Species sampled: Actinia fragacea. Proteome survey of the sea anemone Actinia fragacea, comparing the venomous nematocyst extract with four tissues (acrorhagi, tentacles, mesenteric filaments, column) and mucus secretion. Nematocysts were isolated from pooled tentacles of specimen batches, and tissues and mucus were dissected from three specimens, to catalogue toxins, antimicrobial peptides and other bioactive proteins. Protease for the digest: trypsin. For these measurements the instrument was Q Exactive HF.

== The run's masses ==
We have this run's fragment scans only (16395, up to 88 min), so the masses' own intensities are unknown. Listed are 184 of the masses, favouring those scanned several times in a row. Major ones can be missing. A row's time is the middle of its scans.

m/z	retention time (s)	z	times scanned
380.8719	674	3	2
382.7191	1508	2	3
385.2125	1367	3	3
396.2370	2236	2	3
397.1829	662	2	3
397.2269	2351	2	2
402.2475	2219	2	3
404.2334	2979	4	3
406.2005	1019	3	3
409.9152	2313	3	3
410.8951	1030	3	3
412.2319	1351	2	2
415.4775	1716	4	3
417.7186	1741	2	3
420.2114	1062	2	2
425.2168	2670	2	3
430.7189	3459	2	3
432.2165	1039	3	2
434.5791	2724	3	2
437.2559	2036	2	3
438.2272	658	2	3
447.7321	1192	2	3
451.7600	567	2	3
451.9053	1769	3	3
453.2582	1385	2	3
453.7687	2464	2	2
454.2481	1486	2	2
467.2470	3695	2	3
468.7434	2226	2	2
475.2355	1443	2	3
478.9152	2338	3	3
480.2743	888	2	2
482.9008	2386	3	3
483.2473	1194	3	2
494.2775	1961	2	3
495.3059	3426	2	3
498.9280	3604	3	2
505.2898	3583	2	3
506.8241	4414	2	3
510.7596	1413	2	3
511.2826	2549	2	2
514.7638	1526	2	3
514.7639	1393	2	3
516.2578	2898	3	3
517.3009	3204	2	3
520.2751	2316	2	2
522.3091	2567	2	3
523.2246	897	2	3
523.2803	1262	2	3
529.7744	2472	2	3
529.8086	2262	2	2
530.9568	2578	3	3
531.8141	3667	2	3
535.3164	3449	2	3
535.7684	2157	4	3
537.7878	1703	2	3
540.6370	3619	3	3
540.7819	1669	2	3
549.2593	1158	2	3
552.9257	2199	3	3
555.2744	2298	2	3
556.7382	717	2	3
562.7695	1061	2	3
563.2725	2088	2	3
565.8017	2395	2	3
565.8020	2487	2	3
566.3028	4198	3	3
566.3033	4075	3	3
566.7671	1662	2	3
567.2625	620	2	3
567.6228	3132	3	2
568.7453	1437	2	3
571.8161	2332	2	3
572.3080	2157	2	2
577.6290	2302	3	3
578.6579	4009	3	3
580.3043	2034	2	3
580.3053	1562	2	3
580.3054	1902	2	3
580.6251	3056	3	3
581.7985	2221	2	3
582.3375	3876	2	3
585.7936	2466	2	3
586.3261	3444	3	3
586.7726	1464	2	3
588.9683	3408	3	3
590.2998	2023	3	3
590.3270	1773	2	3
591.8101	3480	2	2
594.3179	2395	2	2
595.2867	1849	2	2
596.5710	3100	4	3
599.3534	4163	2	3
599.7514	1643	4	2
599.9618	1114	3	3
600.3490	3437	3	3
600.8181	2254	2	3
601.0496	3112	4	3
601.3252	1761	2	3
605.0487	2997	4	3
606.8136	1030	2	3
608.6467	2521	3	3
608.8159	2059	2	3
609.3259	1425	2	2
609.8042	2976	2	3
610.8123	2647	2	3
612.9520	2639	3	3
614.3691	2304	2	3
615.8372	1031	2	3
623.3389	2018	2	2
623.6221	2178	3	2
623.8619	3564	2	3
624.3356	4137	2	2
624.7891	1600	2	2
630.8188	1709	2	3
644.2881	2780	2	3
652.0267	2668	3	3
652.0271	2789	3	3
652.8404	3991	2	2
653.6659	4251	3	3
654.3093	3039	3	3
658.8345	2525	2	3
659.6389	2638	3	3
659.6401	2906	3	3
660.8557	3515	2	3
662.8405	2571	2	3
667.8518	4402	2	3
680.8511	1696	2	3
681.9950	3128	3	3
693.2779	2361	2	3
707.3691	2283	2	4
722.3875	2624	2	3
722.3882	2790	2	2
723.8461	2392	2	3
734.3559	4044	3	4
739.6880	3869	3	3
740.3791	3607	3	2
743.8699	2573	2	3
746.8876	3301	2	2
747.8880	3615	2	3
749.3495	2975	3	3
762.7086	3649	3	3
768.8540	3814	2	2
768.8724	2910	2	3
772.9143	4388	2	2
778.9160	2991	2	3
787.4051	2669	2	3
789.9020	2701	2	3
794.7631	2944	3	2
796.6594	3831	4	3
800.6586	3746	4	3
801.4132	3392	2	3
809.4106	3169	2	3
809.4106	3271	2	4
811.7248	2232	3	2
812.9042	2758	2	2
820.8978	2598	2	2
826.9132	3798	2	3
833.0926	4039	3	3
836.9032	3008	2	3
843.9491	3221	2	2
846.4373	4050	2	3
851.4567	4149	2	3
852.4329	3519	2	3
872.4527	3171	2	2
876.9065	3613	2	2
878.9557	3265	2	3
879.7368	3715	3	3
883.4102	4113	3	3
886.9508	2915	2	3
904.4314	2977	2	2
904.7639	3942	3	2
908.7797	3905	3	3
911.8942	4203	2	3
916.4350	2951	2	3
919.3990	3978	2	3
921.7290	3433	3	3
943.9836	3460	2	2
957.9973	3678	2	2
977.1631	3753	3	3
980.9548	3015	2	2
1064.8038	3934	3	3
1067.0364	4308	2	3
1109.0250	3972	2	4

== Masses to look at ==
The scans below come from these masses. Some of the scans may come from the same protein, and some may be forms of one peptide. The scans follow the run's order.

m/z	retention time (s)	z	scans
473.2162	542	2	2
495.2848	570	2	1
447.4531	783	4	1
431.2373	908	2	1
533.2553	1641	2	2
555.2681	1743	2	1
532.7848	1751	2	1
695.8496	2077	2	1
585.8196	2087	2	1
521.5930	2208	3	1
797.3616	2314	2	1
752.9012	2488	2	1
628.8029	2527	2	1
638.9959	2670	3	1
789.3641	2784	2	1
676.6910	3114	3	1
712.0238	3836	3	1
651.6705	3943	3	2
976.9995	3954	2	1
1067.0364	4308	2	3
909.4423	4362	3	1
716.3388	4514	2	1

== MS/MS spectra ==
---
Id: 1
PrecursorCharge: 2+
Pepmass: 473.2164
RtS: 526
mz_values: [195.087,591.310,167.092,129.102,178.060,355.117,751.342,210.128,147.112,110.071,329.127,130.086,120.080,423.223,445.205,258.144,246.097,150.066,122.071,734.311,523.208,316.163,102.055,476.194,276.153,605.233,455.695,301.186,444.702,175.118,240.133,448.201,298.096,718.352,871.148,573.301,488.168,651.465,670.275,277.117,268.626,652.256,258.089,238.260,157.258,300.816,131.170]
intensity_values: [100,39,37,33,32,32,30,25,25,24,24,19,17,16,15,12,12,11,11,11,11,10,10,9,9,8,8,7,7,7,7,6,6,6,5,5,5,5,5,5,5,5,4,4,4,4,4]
Peaks accounted for: [(102.055, "immonium E"), (110.071, "immonium H"), (120.080, "immonium F"), (129.102, "y1-H2O"), (130.086, "y1-NH3"), (147.112, "y1"), (167.092, "a2"), (195.087, "b2"), (258.089, "internal C(+57.02)P"), (258.144, "y2-H2O"), (276.153, "y2"), (277.117, "internal FE"), (298.096, "internal HC(+57.02)"), (316.163, "internal PAF"), (329.127, "internal C(+57.02)PA"), (355.117, "b3"), (423.223, "y3"), (444.702, "y7^2+"), (445.205, "internal PAFE"), (476.194, "internal C(+57.02)PAF"), (523.208, "b5"), (573.301, "y5-H2O"), (591.310, "y5"), (652.256, "b6-H2O"), (670.275, "b6"), (734.311, "y6-NH3"), (751.342, "y6")]
Top candidate: GHC(+57.02)PAFEK - almost certain, 99%
From: Uncharacterized protein LOC116290938 (LOC116290938, A0A6P8HMQ5, Actinia tenebrosa)

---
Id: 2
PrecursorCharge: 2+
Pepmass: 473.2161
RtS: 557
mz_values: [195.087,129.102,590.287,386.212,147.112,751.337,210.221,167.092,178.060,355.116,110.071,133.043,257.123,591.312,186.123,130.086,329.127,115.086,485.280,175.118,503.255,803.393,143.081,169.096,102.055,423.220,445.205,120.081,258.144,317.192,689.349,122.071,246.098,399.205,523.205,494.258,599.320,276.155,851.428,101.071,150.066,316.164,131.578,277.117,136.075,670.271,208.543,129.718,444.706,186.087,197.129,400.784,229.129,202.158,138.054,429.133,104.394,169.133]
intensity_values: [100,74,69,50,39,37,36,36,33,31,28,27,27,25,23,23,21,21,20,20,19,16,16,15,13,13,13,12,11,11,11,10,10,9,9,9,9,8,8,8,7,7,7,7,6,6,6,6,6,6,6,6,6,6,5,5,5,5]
Same precursor as scan 1. Recurring here: that scan's b5, b6, y1, y2, y3, y5, y6 and y7^2+.
Peaks accounted for: [(102.055, "immonium E"), (110.071, "immonium H"), (120.081, "immonium F"), (129.102, "y1-H2O"), (130.086, "y1-NH3"), (133.043, "immonium C(cam)"), (147.112, "y1"), (167.092, "a2"), (195.087, "b2"), (258.144, "y2-H2O"), (276.155, "y2"), (316.164, "internal PAF"), (329.127, "internal C(+57.02)PA"), (355.116, "b3"), (423.220, "y3"), (444.706, "y7^2+"), (445.205, "internal PAFE"), (494.258, "y4"), (523.205, "b5"), (591.312, "y5"), (670.271, "b6"), (751.337, "y6")]
Top candidate: GHC(+57.02)PAFEK - almost certain, 99%
From: Uncharacterized protein LOC116290938 (LOC116290938, A0A6P8HMQ5, Actinia tenebrosa)

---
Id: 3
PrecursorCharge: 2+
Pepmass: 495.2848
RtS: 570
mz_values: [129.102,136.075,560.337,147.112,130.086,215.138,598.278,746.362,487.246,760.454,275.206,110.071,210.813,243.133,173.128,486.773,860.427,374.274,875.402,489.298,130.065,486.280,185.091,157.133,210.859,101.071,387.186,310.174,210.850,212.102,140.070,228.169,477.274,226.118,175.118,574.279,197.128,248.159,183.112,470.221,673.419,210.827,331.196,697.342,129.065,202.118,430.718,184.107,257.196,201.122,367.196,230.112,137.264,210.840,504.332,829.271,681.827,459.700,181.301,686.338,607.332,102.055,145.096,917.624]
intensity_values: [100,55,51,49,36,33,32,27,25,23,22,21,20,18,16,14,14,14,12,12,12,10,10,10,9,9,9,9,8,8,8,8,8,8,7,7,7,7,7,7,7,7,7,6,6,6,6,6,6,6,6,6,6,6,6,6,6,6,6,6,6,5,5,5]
Peaks accounted for: [(101.071, "a1"), (129.102, "y1-H2O"), (130.086, "y1-NH3"), (147.112, "y1"), (202.118, "a2"), (212.102, "b2-H2O"), (230.112, "b2"), (257.196, "y2-H2O"), (275.206, "y2"), (374.274, "y3"), (387.186, "internal SIAD"), (486.280, "parent-H2O^2+"), (486.773, "parent-NH3^2+"), (489.298, "y4"), (560.337, "y5"), (598.278, "b6-H2O"), (673.419, "y6"), (697.342, "b7-H2O"), (760.454, "y7")]
Top candidate: QTSIADVKK - almost certain, 99%
From: Uncharacterized protein LOC116290938 (LOC116290938, A0A6P8HMQ5, Actinia tenebrosa)

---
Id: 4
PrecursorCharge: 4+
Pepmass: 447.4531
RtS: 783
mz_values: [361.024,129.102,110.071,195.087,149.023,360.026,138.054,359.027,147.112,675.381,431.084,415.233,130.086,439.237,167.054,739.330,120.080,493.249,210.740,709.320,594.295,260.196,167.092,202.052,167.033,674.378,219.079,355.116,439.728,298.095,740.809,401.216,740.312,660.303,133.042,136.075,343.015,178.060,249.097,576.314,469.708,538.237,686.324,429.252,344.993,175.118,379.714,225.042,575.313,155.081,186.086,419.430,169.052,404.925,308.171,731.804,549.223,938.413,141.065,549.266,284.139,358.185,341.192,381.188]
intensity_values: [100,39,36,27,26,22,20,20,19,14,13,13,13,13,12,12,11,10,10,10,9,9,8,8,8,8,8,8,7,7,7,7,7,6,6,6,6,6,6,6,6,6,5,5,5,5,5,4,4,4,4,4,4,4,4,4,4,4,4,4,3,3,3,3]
Peaks accounted for: [(110.071, "immonium H"), (120.080, "immonium F"), (129.102, "y1-H2O"), (130.086, "y1-NH3"), (133.042, "immonium C(cam)"), (147.112, "y1"), (260.196, "y2"), (308.171, "b3"), (404.925, "y12^4+"), (469.708, "y7^2+"), (538.237, "y8^2+"), (549.266, "y4"), (660.303, "y10^2+"), (686.324, "y5"), (731.804, "y11-NH3^2+"), (740.312, "y11^2+"), (740.809, "y11^2+ 13C"), (938.413, "y7")]
Top candidate: IGHC(+57.02)PFHHDHC(+57.02)ELK - almost certain, 99%
From: Uncharacterized protein LOC116290938 (LOC116290938, A0A6P8HMQ5, Actinia tenebrosa)

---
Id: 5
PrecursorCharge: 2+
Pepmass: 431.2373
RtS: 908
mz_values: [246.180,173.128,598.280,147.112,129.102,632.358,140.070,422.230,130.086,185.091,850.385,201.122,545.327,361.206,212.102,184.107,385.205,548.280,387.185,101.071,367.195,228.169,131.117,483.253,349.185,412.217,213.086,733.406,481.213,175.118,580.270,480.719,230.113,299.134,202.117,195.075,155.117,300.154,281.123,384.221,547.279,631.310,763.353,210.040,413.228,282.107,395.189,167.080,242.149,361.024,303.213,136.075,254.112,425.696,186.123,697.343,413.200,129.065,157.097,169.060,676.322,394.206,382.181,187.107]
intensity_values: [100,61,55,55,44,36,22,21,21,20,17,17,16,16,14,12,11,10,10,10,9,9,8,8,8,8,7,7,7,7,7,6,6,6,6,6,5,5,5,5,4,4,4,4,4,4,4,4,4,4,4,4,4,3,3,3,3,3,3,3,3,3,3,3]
Against scan 3, the neutral mass is about 128.10 Da lighter. Shared peaks include scan 3's b2 and y1. Moved by the same mass: that scan's y3 to 246.180 (y2 here), y4 to 361.206 (y3 here), y6 to 545.327 (y5 here), y7 to 632.358 (y6 here).
Peaks accounted for: [(101.071, "a1"), (129.102, "y1-H2O"), (130.086, "y1-NH3"), (147.112, "y1"), (173.128, "internal SI-CO"), (201.122, "internal SI"), (202.117, "a2"), (212.102, "b2-H2O"), (213.086, "b2-NH3"), (228.169, "y2-H2O"), (230.113, "b2"), (246.180, "y2"), (299.134, "b3-H2O"), (300.154, "internal IAD"), (361.206, "y3"), (387.185, "internal SIAD"), (412.217, "b4-H2O"), (413.200, "b4-NH3"), (422.230, "parent-H2O^2+"), (483.253, "b5-H2O"), (545.327, "y5"), (598.280, "b6-H2O"), (632.358, "y6"), (697.343, "b7-H2O"), (733.406, "y7")]
Top candidate: QTSIADVK - almost certain, 99%
From: Uncharacterized protein LOC116290938 (LOC116290938, A0A6P8HMQ5, Actinia tenebrosa)

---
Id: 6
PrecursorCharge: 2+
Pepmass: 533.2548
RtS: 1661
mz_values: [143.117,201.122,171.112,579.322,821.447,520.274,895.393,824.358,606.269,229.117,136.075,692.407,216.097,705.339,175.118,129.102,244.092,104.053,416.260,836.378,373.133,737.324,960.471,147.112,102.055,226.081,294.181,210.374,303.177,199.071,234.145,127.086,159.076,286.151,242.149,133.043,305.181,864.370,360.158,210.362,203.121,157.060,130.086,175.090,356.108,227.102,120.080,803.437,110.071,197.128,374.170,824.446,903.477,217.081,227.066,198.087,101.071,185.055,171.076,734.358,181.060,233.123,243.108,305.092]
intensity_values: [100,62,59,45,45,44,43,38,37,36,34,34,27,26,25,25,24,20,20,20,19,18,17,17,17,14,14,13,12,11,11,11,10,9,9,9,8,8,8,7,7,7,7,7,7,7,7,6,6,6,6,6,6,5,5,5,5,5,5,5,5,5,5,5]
Peaks accounted for: [(102.055, "immonium E"), (120.080, "immonium F"), (129.102, "y1-H2O"), (130.086, "y1-NH3"), (133.043, "immonium C(cam)"), (143.117, "a2"), (147.112, "y1"), (171.112, "b2"), (198.087, "internal ASG-H2O"), (216.097, "internal ASG"), (242.149, "b3"), (294.181, "y2"), (305.092, "internal SGC(+57.02)"), (360.158, "y6-H2O^2+"), (374.170, "internal PEF"), (520.274, "y4"), (737.324, "y6"), (824.358, "y7"), (895.393, "y8")]
Top candidate: GLASGC(+57.02)PEFK - almost certain, 99%
From: Uncharacterized protein LOC116290938 (LOC116290938, A0A6P8HMQ5, Actinia tenebrosa)
Looks chimeric with: NEELYIQR/2 at m/z 532.77, with y1 175.118, b2 244.092, y2 303.177, b3 373.133, y3 416.260, y4 579.322, y5 692.407, y6 821.447

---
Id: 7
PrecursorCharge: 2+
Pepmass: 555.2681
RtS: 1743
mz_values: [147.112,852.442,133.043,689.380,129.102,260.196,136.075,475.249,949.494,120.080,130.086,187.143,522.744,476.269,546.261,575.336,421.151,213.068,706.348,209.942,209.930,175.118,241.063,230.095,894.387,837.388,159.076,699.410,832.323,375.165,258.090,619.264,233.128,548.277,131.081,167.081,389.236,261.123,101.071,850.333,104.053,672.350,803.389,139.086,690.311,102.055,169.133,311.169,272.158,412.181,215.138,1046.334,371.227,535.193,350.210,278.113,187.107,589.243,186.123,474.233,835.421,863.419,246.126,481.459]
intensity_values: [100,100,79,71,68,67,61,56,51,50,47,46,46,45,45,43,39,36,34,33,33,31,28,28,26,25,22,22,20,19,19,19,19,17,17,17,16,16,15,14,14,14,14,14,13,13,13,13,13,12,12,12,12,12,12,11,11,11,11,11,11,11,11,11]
Peaks accounted for: [(102.055, "immonium E"), (129.102, "y1-H2O"), (130.086, "y1-NH3"), (133.043, "a1"), (136.075, "immonium Y"), (147.112, "y1"), (187.107, "internal VS"), (230.095, "a2"), (233.128, "internal PY-CO"), (258.090, "b2"), (260.196, "y2"), (261.123, "internal PY"), (278.113, "internal YN"), (371.227, "y3-H2O"), (375.165, "internal PYN"), (389.236, "y3"), (421.151, "b3"), (474.233, "internal PYNV"), (475.249, "y8^2+"), (476.269, "y4"), (535.193, "b4"), (546.261, "parent-H2O^2+"), (575.336, "y5"), (672.350, "y6-NH3"), (689.380, "y6"), (832.323, "b7-H2O"), (835.421, "y7-NH3"), (850.333, "b7"), (852.442, "y7"), (949.494, "y8")]
Top candidate: C(+57.02)PYNVSELK - almost certain, 99%
From: Uncharacterized protein LOC116290938 (LOC116290938, A0A6P8HMQ5, Actinia tenebrosa)

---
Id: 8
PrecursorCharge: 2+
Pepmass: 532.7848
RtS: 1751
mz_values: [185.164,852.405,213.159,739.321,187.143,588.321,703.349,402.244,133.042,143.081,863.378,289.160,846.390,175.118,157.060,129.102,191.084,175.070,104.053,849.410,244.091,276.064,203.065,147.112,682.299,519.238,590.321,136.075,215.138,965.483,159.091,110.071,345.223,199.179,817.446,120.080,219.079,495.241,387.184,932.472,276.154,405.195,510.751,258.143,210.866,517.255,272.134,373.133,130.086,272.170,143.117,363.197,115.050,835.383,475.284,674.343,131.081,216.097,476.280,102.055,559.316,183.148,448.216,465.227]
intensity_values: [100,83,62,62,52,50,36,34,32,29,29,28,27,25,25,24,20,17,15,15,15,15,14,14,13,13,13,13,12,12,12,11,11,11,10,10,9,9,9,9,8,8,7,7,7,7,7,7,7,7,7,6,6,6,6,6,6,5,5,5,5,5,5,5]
Peaks accounted for: [(102.055, "immonium E"), (129.102, "y1-H2O"), (130.086, "y1-NH3"), (136.075, "immonium Y"), (147.112, "y1"), (185.164, "a2"), (213.159, "b2"), (258.143, "y2-H2O"), (276.154, "y2"), (373.133, "internal NEE"), (387.184, "y3-H2O"), (405.195, "y3"), (448.216, "internal LGYN"), (519.238, "y4"), (682.299, "y5"), (739.321, "y6"), (835.383, "y7-NH3"), (852.405, "y7"), (965.483, "y8")]
Top candidate: VLLGYNEEK - almost certain, 99%
From: Uncharacterized protein LOC116290938 (LOC116290938, A0A6P8HMQ5, Actinia tenebrosa)

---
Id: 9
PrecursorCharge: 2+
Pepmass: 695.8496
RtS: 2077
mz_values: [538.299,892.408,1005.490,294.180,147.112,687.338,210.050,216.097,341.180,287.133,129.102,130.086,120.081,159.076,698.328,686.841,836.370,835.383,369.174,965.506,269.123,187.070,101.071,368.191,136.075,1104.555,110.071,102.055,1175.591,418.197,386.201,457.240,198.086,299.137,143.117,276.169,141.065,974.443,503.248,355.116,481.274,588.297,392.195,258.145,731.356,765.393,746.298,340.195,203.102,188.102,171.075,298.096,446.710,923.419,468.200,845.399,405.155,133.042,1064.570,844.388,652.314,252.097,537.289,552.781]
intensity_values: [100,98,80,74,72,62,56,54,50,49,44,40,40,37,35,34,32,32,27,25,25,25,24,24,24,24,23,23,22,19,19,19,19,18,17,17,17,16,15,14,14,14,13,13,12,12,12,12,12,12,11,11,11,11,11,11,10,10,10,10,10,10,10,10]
Peaks accounted for: [(101.071, "a1"), (110.071, "immonium H"), (120.081, "immonium F"), (129.102, "y1-H2O"), (130.086, "y1-NH3"), (133.042, "immonium C(cam)"), (141.065, "internal SA-H2O"), (147.112, "y1"), (159.076, "internal SA"), (188.102, "a2"), (198.086, "b2-H2O"), (216.097, "b2"), (258.145, "internal SAV"), (269.123, "b3-H2O"), (276.169, "y2-H2O"), (287.133, "b3"), (294.180, "y2"), (298.096, "internal HC(+57.02)"), (355.116, "internal GHC(+57.02)"), (368.191, "b4-H2O"), (369.174, "b4-NH3"), (386.201, "b4"), (392.195, "internal PFF"), (405.155, "internal C(+57.02)PF"), (418.197, "y6^2+"), (446.710, "y7^2+"), (468.200, "internal IGHC(+57.02)"), (481.274, "b5-H2O"), (503.248, "y8^2+"), (538.299, "y4"), (552.781, "y9^2+"), (588.297, "y10^2+"), (686.841, "parent-H2O^2+"), (687.338, "parent-NH3^2+"), (698.328, "y5"), (835.383, "y6"), (836.370, "b8-NH3"), (892.408, "y7"), (1005.490, "y8"), (1104.555, "y9"), (1175.591, "y10")]
Top candidate: QSAVIGHC(+57.02)PFFK - almost certain, 99%
From: Uncharacterized protein LOC116290938 (LOC116290938, A0A6P8HMQ5, Actinia tenebrosa)

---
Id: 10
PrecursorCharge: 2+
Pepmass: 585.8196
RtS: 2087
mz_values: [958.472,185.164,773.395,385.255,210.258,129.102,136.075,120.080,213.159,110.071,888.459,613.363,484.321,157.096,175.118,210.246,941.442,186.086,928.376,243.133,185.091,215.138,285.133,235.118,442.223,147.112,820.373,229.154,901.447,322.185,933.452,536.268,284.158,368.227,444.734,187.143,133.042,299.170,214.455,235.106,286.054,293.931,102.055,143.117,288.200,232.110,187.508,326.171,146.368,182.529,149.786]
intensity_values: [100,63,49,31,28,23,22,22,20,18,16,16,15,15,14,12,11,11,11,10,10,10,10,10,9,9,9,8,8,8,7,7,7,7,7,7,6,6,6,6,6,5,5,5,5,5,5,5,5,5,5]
Peaks accounted for: [(102.055, "immonium E"), (133.042, "immonium C(cam)"), (175.118, "y1"), (185.164, "a2"), (186.086, "internal GQ"), (213.159, "b2"), (288.200, "y2"), (299.170, "internal LGQ"), (326.171, "internal EVP"), (368.227, "y3-NH3"), (385.255, "y3"), (442.223, "y7-H2O^2+"), (484.321, "y4"), (613.363, "y5"), (773.395, "y6"), (901.447, "y7"), (941.442, "y8-NH3"), (958.472, "y8")]
Top candidate: VLGQC(+57.02)EVPLR - almost certain, 99%
From: Myoferlin-like isoform X1 (LOC116291256, A0A6P8HCV5, Actinia tenebrosa)

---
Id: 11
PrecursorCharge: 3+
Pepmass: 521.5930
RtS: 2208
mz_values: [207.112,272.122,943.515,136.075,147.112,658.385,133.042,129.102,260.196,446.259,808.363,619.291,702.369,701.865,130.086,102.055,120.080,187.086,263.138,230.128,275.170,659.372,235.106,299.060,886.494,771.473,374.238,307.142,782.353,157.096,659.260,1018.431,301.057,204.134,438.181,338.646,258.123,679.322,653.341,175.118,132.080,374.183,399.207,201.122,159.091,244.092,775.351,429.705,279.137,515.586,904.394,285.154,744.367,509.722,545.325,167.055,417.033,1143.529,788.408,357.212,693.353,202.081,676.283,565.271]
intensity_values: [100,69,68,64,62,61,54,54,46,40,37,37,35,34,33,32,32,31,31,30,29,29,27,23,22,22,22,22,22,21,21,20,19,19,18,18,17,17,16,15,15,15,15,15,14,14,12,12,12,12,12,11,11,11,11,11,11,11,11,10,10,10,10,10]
Peaks accounted for: [(102.055, "immonium E"), (120.080, "immonium F"), (129.102, "y1-H2O"), (130.086, "y1-NH3"), (133.042, "a1"), (147.112, "y1"), (260.196, "y2"), (338.646, "b5^2+"), (446.259, "y4"), (509.722, "b8^2+"), (515.586, "parent-H2O^3+"), (545.325, "y5"), (653.341, "y11^2+"), (659.260, "b5-NH3"), (659.372, "y6"), (676.283, "b5"), (693.353, "y12-NH3^2+"), (701.865, "y12^2+"), (702.369, "y12^2+ 13C"), (744.367, "internal PFRDVE"), (775.351, "b6"), (788.408, "y7"), (904.394, "b7"), (1018.431, "b8")]
Top candidate: C(+57.02)PFRDVENVGELK - almost certain, 99%
From: Uncharacterized protein LOC116290938 (LOC116290938, A0A6P8HMQ5, Actinia tenebrosa)

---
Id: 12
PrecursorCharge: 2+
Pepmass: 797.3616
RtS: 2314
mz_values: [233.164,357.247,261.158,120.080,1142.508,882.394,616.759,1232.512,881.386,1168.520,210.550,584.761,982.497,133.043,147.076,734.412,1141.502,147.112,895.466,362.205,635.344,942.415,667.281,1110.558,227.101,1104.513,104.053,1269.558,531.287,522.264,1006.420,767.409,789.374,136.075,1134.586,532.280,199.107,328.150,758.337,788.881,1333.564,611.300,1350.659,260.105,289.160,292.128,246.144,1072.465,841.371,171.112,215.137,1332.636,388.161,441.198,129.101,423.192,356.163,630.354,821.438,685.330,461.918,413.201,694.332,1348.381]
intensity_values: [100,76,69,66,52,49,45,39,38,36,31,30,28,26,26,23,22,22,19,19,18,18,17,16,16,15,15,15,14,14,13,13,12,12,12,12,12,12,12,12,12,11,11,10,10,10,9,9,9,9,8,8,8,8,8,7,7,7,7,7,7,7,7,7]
Peaks accounted for: [(104.053, "immonium M"), (120.080, "immonium F"), (129.101, "y1-H2O"), (136.075, "immonium Y"), (147.112, "y1"), (233.164, "a2"), (261.158, "b2"), (328.150, "internal TPE"), (362.205, "b3"), (584.761, "y10-CH4SO^2+"), (616.759, "y10^2+"), (667.281, "y11^2+"), (694.332, "y6-CH4SO"), (758.337, "y6"), (841.371, "y7-CH4SO"), (942.415, "y8-CH4SO"), (1006.420, "y8"), (1168.520, "y10-CH4SO"), (1232.512, "y10"), (1269.558, "y11-CH4SO"), (1333.564, "y11")]
Top candidate: FITPETM(+15.99)SM(+15.99)DYVK - highly likely, 90%
From: Uncharacterized protein LOC116290938 (LOC116290938, A0A6P8HMQ5, Actinia tenebrosa)

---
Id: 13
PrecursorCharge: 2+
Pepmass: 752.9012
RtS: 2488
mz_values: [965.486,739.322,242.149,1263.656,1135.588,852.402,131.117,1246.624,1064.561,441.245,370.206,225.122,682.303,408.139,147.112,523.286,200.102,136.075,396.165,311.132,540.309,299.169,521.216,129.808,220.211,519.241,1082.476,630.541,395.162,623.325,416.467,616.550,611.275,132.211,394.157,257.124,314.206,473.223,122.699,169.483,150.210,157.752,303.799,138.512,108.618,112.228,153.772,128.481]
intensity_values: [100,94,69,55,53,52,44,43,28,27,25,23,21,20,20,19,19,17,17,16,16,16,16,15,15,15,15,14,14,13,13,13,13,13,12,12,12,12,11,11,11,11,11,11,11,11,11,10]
Compared with scan 8, this peptide measures about 440.23 Da heavier. The peaks in common include that scan's y1, y4, y5, y6, y7 and y8.
Peaks accounted for: [(136.075, "immonium Y"), (147.112, "y1"), (200.102, "internal QA"), (225.122, "b2-NH3"), (242.149, "b2"), (257.124, "internal QQ"), (299.169, "internal QAV"), (370.206, "b3"), (441.245, "b4"), (519.241, "y4"), (523.286, "b5-NH3"), (540.309, "b5"), (623.325, "y11-H2O^2+"), (682.303, "y5"), (739.322, "y6"), (852.402, "y7"), (965.486, "y8"), (1064.561, "y9"), (1135.588, "y10"), (1246.624, "y11-NH3"), (1263.656, "y11")]
Top candidate: IQQAVLLGYNEEK - almost certain, 99%
From: Uncharacterized protein LOC116290938 (LOC116290938, A0A6P8HMQ5, Actinia tenebrosa)

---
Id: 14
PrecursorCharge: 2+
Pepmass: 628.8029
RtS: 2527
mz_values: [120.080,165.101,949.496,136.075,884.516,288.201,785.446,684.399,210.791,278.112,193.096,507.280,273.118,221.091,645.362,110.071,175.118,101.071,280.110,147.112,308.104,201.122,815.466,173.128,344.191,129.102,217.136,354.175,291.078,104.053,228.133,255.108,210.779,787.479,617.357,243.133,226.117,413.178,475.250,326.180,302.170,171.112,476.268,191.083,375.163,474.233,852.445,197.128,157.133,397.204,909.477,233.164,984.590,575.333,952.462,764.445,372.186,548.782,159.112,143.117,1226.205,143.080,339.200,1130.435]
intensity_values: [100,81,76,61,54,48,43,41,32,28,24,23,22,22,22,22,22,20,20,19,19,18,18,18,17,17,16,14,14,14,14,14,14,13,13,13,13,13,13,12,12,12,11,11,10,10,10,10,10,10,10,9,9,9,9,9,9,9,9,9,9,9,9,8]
Against scan 7, this peptide measures about 147.07 Da heavier. Recurring here: scan 7's y1, y4, y5, y7, y8 and y8^2+.
Peaks accounted for: [(120.080, "immonium F"), (129.102, "y1-H2O"), (136.075, "immonium Y"), (147.112, "y1"), (280.110, "a2"), (308.104, "b2"), (375.163, "internal PYN"), (474.233, "internal PYNV"), (475.250, "y8^2+"), (476.268, "y4"), (575.333, "y5"), (852.445, "y7"), (949.496, "y8")]
Top candidate: FC(+57.02)PYNVSELK - almost certain, 99%
From: Uncharacterized protein LOC116290938 (LOC116290938, A0A6P8HMQ5, Actinia tenebrosa)

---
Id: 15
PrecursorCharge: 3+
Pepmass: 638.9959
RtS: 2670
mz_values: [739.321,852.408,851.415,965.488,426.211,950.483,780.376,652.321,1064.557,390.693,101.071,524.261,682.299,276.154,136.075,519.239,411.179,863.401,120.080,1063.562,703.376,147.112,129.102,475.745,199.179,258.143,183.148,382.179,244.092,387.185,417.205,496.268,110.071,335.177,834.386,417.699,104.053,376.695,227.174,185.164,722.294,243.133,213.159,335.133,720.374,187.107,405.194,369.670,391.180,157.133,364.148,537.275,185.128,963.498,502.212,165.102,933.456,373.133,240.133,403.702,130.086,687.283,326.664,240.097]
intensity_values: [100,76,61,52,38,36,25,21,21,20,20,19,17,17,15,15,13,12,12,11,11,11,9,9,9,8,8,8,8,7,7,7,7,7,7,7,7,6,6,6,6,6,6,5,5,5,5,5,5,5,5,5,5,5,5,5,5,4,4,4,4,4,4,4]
Relative to scan 13, the neutral mass is about 410.18 Da heavier. Recurring here: that scan's y1, y4, y5, y6, y7, y8 and y9. Shifted by that mass: that scan's b2 to 652.321 (b6 here), b3 to 780.376 (b7 here), b4 to 851.415 (b8 here), b5 to 950.483 (b9 here).
Peaks accounted for: [(101.071, "immonium Q"), (104.053, "immonium M"), (110.071, "immonium H"), (129.102, "y1-H2O"), (130.086, "y1-NH3"), (136.075, "immonium Y"), (147.112, "y1"), (157.133, "internal AI-CO"), (185.128, "internal AI"), (185.164, "internal VL-CO"), (199.179, "internal LL-CO"), (213.159, "internal VL"), (227.174, "internal LL"), (244.092, "internal NE"), (258.143, "y2-H2O"), (276.154, "y2"), (326.664, "b6^2+"), (335.133, "internal GYN"), (373.133, "internal NEE"), (382.179, "b7-NH3^2+"), (387.185, "y3-H2O"), (390.693, "b7^2+"), (405.194, "y3"), (411.179, "b4"), (417.205, "b8-H2O^2+"), (417.699, "b8-NH3^2+"), (426.211, "b8^2+"), (475.745, "b9^2+"), (496.268, "a5"), (502.212, "y4-NH3"), (519.239, "y4"), (524.261, "b5"), (652.321, "b6"), (682.299, "y5"), (722.294, "y6-NH3"), (739.321, "y6"), (780.376, "b7"), (834.386, "b8-NH3"), (851.415, "b8"), (852.408, "y7"), (933.456, "b9-NH3"), (950.483, "b9"), (965.488, "y8"), (1063.562, "b10"), (1064.557, "y9")]
Top candidate: MAHAIQQAVLLGYNEEK - almost certain, 99%
From: Uncharacterized protein LOC116290938 (LOC116290938, A0A6P8HMQ5, Actinia tenebrosa)

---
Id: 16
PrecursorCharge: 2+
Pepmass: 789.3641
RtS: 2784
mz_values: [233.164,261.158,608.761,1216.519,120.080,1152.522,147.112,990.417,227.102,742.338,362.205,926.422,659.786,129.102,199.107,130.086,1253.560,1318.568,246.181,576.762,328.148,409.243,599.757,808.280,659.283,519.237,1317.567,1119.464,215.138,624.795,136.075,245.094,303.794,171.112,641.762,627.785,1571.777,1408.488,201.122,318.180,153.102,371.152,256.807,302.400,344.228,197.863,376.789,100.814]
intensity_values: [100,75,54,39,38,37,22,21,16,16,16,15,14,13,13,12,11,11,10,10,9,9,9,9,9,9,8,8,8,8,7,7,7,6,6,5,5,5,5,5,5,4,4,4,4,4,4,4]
Compared with scan 12, the neutral mass is about 15.99 Da lighter. Recurring here: that scan's b2, b3 and y1. Shifted by that mass, divided by the ion's charge: that scan's y6 to 742.338, y8 to 990.417, y10 to 1216.519, y10^2+ to 608.761, y11 to 1317.567.
Peaks accounted for: [(120.080, "immonium F"), (129.102, "y1-H2O"), (130.086, "y1-NH3"), (136.075, "immonium Y"), (147.112, "y1"), (171.112, "internal TP-CO"), (199.107, "internal TP"), (215.138, "internal IT"), (227.102, "internal PE"), (233.164, "a2"), (246.181, "y2"), (261.158, "b2"), (328.148, "internal TPE"), (362.205, "b3"), (409.243, "y3"), (576.762, "y10-CH4SO^2+"), (599.757, "y10-H2O^2+"), (608.761, "y10^2+"), (659.283, "y11^2+"), (742.338, "y6"), (926.422, "y8-CH4SO"), (990.417, "y8"), (1119.464, "y9"), (1152.522, "y10-CH4SO"), (1216.519, "y10"), (1253.560, "y11-CH4SO"), (1317.567, "y11"), (1318.568, "y11 13C")]
Top candidate: FITPETM(+15.99)SMDYVK - almost certain, 98%
From: Uncharacterized protein LOC116290938 (LOC116290938, A0A6P8HMQ5, Actinia tenebrosa)

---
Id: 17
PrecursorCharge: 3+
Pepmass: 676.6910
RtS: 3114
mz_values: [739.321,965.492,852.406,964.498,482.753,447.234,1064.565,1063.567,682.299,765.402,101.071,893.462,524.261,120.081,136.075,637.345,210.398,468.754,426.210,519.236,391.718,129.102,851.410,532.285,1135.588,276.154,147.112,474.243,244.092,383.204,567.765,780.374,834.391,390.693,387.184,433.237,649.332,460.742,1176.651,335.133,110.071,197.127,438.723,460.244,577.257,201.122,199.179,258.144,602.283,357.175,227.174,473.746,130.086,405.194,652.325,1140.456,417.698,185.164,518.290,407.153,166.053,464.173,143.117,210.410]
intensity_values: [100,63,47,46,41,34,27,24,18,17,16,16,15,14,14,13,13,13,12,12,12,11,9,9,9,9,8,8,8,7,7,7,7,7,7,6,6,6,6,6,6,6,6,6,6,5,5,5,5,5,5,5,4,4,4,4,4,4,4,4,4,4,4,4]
Against scan 15, the neutral mass is about 113.09 Da heavier. The peaks in common include scan 15's y2, y3, y4, y5, y6, y7, y8 and y9. Shifted by that mass, divided by the ion's charge: scan 15's b4 to 524.261 (b5 here), b5 to 637.345 (b6 here), b6 to 765.402 (b7 here), b6^2+ to 383.204 (b7^2+ here), b7 to 893.462 (b8 here).
Peaks accounted for: [(101.071, "immonium Q"), (110.071, "immonium H"), (129.102, "y1-H2O"), (130.086, "y1-NH3"), (136.075, "immonium Y"), (147.112, "y1"), (199.179, "internal LL-CO"), (227.174, "internal LL"), (244.092, "internal NE"), (258.144, "y2-H2O"), (276.154, "y2"), (335.133, "internal GYN"), (383.204, "b7^2+"), (387.184, "y3-H2O"), (405.194, "y3"), (407.153, "internal YNE"), (417.698, "y7-H2O^2+"), (438.723, "b8-NH3^2+"), (447.234, "b8^2+"), (464.173, "internal GYNE"), (473.746, "b9-H2O^2+"), (474.243, "b9-NH3^2+"), (482.753, "b9^2+"), (519.236, "y4"), (524.261, "b5"), (532.285, "b10^2+"), (637.345, "b6"), (682.299, "y5"), (739.321, "y6"), (765.402, "b7"), (834.391, "y7-H2O"), (852.406, "y7"), (893.462, "b8"), (964.498, "b9"), (965.492, "y8"), (1063.567, "b10"), (1064.565, "y9"), (1135.588, "y10"), (1176.651, "b11")]
Top candidate: IMAHAIQQAVLLGYNEEK - almost certain, 99%
From: Uncharacterized protein LOC116290938 (LOC116290938, A0A6P8HMQ5, Actinia tenebrosa)

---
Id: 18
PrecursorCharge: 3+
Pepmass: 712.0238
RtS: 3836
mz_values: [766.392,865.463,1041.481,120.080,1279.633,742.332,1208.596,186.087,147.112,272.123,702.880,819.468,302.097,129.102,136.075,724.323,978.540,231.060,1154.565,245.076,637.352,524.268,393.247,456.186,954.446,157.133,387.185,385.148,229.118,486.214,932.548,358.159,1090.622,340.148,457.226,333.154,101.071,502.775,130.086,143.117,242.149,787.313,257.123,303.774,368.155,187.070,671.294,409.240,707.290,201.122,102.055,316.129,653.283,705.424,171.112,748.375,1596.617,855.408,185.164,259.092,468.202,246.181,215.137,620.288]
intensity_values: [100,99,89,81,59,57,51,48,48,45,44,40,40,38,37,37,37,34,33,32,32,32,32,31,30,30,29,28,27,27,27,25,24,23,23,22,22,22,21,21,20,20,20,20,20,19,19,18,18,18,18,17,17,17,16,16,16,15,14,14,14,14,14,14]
Peaks accounted for: [(101.071, "immonium Q"), (102.055, "a1"), (129.102, "y1-H2O"), (130.086, "y1-NH3"), (136.075, "immonium Y"), (147.112, "y1"), (186.087, "internal QG"), (187.070, "internal AN(+0.98)"), (201.122, "internal DL-CO"), (229.118, "internal DL"), (231.060, "internal N(+0.98)D"), (242.149, "internal LQ"), (245.076, "b2"), (246.181, "y2"), (257.123, "internal GQA"), (302.097, "internal AN(+0.98)D"), (340.148, "b3-H2O"), (358.159, "b3"), (409.240, "y3"), (457.226, "internal DIVE"), (468.202, "b4-H2O"), (486.214, "b4"), (524.268, "y4"), (637.352, "y5"), (653.283, "b6-H2O"), (671.294, "b6"), (724.323, "b7-H2O"), (742.332, "b7"), (748.375, "y6-H2O"), (766.392, "y6"), (855.408, "b8"), (865.463, "y7"), (978.540, "y8"), (1041.481, "b10"), (1208.596, "y10"), (1279.633, "y11")]
Top candidate: EDLQGQAIAN(+0.98)DIVELDYVK - almost certain, 98%
From: a variant or close relative of Uncharacterized protein LOC116290938 (LOC116290938, A0A6P8HMQ5, Actinia tenebrosa)

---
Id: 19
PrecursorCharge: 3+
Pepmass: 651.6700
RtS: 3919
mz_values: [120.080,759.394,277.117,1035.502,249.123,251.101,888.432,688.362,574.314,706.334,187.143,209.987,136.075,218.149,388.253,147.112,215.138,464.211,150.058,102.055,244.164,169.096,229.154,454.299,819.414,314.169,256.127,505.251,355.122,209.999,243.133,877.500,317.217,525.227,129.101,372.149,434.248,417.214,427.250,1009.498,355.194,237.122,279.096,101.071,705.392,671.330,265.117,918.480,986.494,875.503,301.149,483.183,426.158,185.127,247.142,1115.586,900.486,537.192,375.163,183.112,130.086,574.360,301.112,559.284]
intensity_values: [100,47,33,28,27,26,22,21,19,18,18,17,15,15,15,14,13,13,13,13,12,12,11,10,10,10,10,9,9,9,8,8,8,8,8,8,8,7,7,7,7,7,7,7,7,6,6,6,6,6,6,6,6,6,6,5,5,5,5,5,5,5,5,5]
Peaks accounted for: [(101.071, "immonium Q"), (102.055, "immonium E"), (120.080, "immonium F"), (129.101, "y1-H2O"), (130.086, "y1-NH3"), (136.075, "immonium Y"), (147.112, "y1"), (185.127, "internal AL"), (215.138, "internal LE-CO"), (218.149, "y2"), (237.122, "a2"), (243.133, "internal LE"), (247.142, "internal VF"), (249.123, "internal FE-CO"), (265.117, "b2"), (277.117, "internal FE"), (301.112, "internal NGE"), (301.149, "internal TQA"), (314.169, "internal ALE"), (317.217, "y3"), (372.149, "internal EANG"), (375.163, "b3-H2O"), (388.253, "y4"), (427.250, "internal ALEL"), (464.211, "b4"), (559.284, "b5-H2O"), (574.314, "y6"), (671.330, "y7-NH3"), (688.362, "y7"), (706.334, "b6"), (759.394, "y8"), (819.414, "b7"), (888.432, "y9"), (900.486, "b8-H2O"), (918.480, "b8"), (1035.502, "y10")]
Top candidate: YTQALELVFEANGEAVAK - almost certain, 99%
From: Uncharacterized protein LOC116290938 (LOC116290938, A0A6P8HMQ5, Actinia tenebrosa)

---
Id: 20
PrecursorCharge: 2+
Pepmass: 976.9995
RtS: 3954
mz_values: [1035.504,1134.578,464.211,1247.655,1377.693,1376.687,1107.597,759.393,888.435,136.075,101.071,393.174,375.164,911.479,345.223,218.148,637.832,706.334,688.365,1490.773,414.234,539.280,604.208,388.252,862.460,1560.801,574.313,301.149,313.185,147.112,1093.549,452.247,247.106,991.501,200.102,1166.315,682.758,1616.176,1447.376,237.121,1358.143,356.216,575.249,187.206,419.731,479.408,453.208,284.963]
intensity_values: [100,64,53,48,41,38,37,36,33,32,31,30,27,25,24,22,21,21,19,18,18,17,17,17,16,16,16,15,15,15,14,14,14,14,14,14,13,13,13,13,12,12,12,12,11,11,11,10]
Same neutral mass as scan 19, at another charge. Shared peaks include that scan's y1, y2, y4, y6, y7, y8, y9 and y10.
Peaks accounted for: [(101.071, "immonium Q"), (136.075, "immonium Y"), (147.112, "y1"), (200.102, "internal QA"), (218.148, "y2"), (237.121, "a2"), (247.106, "b2-H2O"), (301.149, "internal TQA"), (313.185, "internal QAL"), (356.216, "internal LEL"), (375.164, "b3-H2O"), (388.252, "y4"), (393.174, "b3"), (414.234, "internal TQAL"), (464.211, "b4"), (574.313, "y6"), (688.365, "y7"), (706.334, "b6"), (759.393, "y8"), (888.435, "y9"), (1035.504, "y10"), (1134.578, "y11"), (1247.655, "y12"), (1376.687, "y13"), (1377.693, "y13 13C"), (1560.801, "y15")]
Top candidate: YTQALELVFEANGEAVAK - almost certain, 99%
From: Uncharacterized protein LOC116290938 (LOC116290938, A0A6P8HMQ5, Actinia tenebrosa)

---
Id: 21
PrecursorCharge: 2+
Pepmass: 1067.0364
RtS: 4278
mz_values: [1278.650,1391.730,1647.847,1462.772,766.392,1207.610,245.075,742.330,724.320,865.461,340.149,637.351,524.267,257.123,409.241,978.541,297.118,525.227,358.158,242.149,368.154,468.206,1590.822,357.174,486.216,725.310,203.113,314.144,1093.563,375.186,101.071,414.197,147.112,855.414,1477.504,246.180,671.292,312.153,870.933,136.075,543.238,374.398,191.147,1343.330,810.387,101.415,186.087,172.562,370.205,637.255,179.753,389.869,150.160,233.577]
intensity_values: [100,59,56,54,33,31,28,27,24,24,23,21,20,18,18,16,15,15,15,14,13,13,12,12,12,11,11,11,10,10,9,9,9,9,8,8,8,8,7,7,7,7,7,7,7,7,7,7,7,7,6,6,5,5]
Relative to scan 18, the neutral mass is about 0.99 Da lighter. The peaks in common include that scan's y1, y2, y3, y4, y5, y6, y7 and y8. Moved by the same mass: that scan's y10 to 1207.610, y11 to 1278.650.
Peaks accounted for: [(101.071, "immonium Q"), (136.075, "immonium Y"), (147.112, "y1"), (186.087, "internal QG"), (242.149, "internal LQ"), (245.075, "b2"), (246.180, "y2"), (257.123, "internal GQA"), (314.144, "internal QGQ"), (340.149, "b3-H2O"), (357.174, "internal DLQ"), (358.158, "b3"), (370.205, "internal GQAI"), (409.241, "y3"), (414.197, "internal DLQG"), (468.206, "b4-H2O"), (486.216, "b4"), (524.267, "y4"), (525.227, "b5-H2O"), (543.238, "b5"), (637.351, "y5"), (671.292, "b6"), (724.320, "b7-H2O"), (725.310, "b7-NH3"), (742.330, "b7"), (766.392, "y6"), (855.414, "b8"), (865.461, "y7"), (978.541, "y8"), (1093.563, "y9"), (1207.610, "y10"), (1278.650, "y11"), (1391.730, "y12"), (1462.772, "y13"), (1590.822, "y14"), (1647.847, "y15")]
Top candidate: EDLQGQAIANDIVELDYVK - almost certain, 99%
From: a variant or close relative of Uncharacterized protein LOC116290938 (LOC116290938, A0A6P8HMQ5, Actinia tenebrosa)

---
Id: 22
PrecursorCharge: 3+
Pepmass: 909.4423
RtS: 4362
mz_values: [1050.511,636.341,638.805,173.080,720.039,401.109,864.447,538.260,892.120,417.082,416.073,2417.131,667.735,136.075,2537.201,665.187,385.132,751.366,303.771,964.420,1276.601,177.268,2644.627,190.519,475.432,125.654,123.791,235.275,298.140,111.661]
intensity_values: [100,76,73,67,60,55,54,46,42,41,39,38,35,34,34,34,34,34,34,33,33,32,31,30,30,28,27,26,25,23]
Peaks accounted for: [(136.075, "immonium Y"), (538.260, "b5"), (636.341, "y5"), (638.805, "b12^2+"), (751.366, "y6"), (864.447, "y7"), (964.420, "b9"), (1050.511, "y9"), (1276.601, "b12")]
Top candidate: HSLEAPEAEVNVAETVGELDGYLQR - highly likely, 90%
From: Myoferlin-like isoform X1 (LOC116291256, A0A6P8HCV5, Actinia tenebrosa)

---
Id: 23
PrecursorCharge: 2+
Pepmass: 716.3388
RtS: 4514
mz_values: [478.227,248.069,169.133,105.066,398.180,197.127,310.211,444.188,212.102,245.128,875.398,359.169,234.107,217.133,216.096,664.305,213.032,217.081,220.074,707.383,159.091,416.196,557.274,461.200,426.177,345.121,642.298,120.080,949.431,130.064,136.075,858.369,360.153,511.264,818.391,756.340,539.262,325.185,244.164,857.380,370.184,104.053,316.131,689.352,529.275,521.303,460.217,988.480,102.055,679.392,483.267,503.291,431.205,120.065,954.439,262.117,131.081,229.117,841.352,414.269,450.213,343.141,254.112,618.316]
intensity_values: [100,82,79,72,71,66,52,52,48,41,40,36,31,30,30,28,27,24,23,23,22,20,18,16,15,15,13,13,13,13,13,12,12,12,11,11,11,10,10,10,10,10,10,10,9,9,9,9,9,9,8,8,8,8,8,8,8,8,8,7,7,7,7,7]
Peaks accounted for: [(102.055, "y1-H2O"), (120.065, "y1"), (120.080, "immonium F"), (159.091, "immonium W"), (169.133, "internal PV-CO"), (197.127, "internal PV"), (212.102, "internal PN"), (216.096, "y2-H2O"), (217.081, "y2-NH3"), (217.133, "internal PF-CO"), (220.074, "a2"), (234.107, "y2"), (245.128, "internal PF"), (248.069, "b2"), (262.117, "internal FN"), (310.211, "internal PVL"), (325.185, "internal LPN"), (345.121, "b3"), (359.169, "internal PFN"), (398.180, "internal PNW"), (416.196, "a4"), (426.177, "b4-H2O"), (431.205, "internal WPF"), (444.188, "b4"), (460.217, "y4-H2O"), (461.200, "y4-NH3"), (478.227, "y4"), (511.264, "internal LPNW"), (521.303, "internal PVLPN"), (529.275, "a5"), (539.262, "b5-H2O"), (557.274, "b5"), (642.298, "internal PNWPF"), (664.305, "y5"), (707.383, "internal PVLPNW"), (756.340, "internal PNWPFN"), (858.369, "y7-NH3"), (875.398, "y7"), (954.439, "b8"), (988.480, "y8")]
Top candidate: SC(+57.02)PVLPNWPFNT - almost certain, 99%
From: Uncharacterized protein LOC116290938 (LOC116290938, A0A6P8HMQ5, Actinia tenebrosa)

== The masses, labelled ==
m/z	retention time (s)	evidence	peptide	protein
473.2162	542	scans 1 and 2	GHC(+57.02)PAFEK	Uncharacterized protein LOC116290938 (A0A6P8HMQ5)
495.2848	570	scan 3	QTSIADVKK	Uncharacterized protein LOC116290938 (A0A6P8HMQ5)
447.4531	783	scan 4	IGHC(+57.02)PFHHDHC(+57.02)ELK	Uncharacterized protein LOC116290938 (A0A6P8HMQ5)
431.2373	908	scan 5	QTSIADVK	Uncharacterized protein LOC116290938 (A0A6P8HMQ5)
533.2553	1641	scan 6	GLASGC(+57.02)PEFK	Uncharacterized protein LOC116290938 (A0A6P8HMQ5)
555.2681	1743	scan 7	C(+57.02)PYNVSELK	Uncharacterized protein LOC116290938 (A0A6P8HMQ5)
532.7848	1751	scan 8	VLLGYNEEK	Uncharacterized protein LOC116290938 (A0A6P8HMQ5)
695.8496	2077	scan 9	QSAVIGHC(+57.02)PFFK	Uncharacterized protein LOC116290938 (A0A6P8HMQ5)
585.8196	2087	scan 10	VLGQC(+57.02)EVPLR	Myoferlin-like isoform X1 (A0A6P8HCV5)
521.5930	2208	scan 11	C(+57.02)PFRDVENVGELK	Uncharacterized protein LOC116290938 (A0A6P8HMQ5)
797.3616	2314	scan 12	FITPETM(+15.99)SM(+15.99)DYVK	Uncharacterized protein LOC116290938 (A0A6P8HMQ5)
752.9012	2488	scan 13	IQQAVLLGYNEEK	Uncharacterized protein LOC116290938 (A0A6P8HMQ5)
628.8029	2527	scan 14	FC(+57.02)PYNVSELK	Uncharacterized protein LOC116290938 (A0A6P8HMQ5)
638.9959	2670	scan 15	MAHAIQQAVLLGYNEEK	Uncharacterized protein LOC116290938 (A0A6P8HMQ5)
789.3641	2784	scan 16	FITPETM(+15.99)SMDYVK	Uncharacterized protein LOC116290938 (A0A6P8HMQ5)
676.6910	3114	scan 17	IMAHAIQQAVLLGYNEEK	Uncharacterized protein LOC116290938 (A0A6P8HMQ5)
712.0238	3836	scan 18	EDLQGQAIAN(+0.98)DIVELDYVK	a variant or close relative of Uncharacterized protein LOC116290938 (A0A6P8HMQ5)
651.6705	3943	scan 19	YTQALELVFEANGEAVAK	Uncharacterized protein LOC116290938 (A0A6P8HMQ5)
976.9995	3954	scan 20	YTQALELVFEANGEAVAK	Uncharacterized protein LOC116290938 (A0A6P8HMQ5)
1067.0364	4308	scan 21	EDLQGQAIANDIVELDYVK	a variant or close relative of Uncharacterized protein LOC116290938 (A0A6P8HMQ5)
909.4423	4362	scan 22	HSLEAPEAEVNVAETVGELDGYLQR	Myoferlin-like isoform X1 (A0A6P8HCV5)
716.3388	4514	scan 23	SC(+57.02)PVLPNWPFNT	Uncharacterized protein LOC116290938 (A0A6P8HMQ5)

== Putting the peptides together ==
- Scans 1, 2, 3, 4, 5, 6, 7, 8, 9, 11, 12, 13, 14, 15, 16, 17, 18, 19, 20, 21 and 23: 17 peptides of Uncharacterized protein LOC116290938 (LOC116290938, A0A6P8HMQ5, Actinia tenebrosa) or of its close relatives.
- Scans 10 and 22: 2 peptides of Myoferlin-like isoform X1 (LOC116291256, A0A6P8HCV5, Actinia tenebrosa). These scans cover residues 81-90 and 756-780 of its 2198 residues.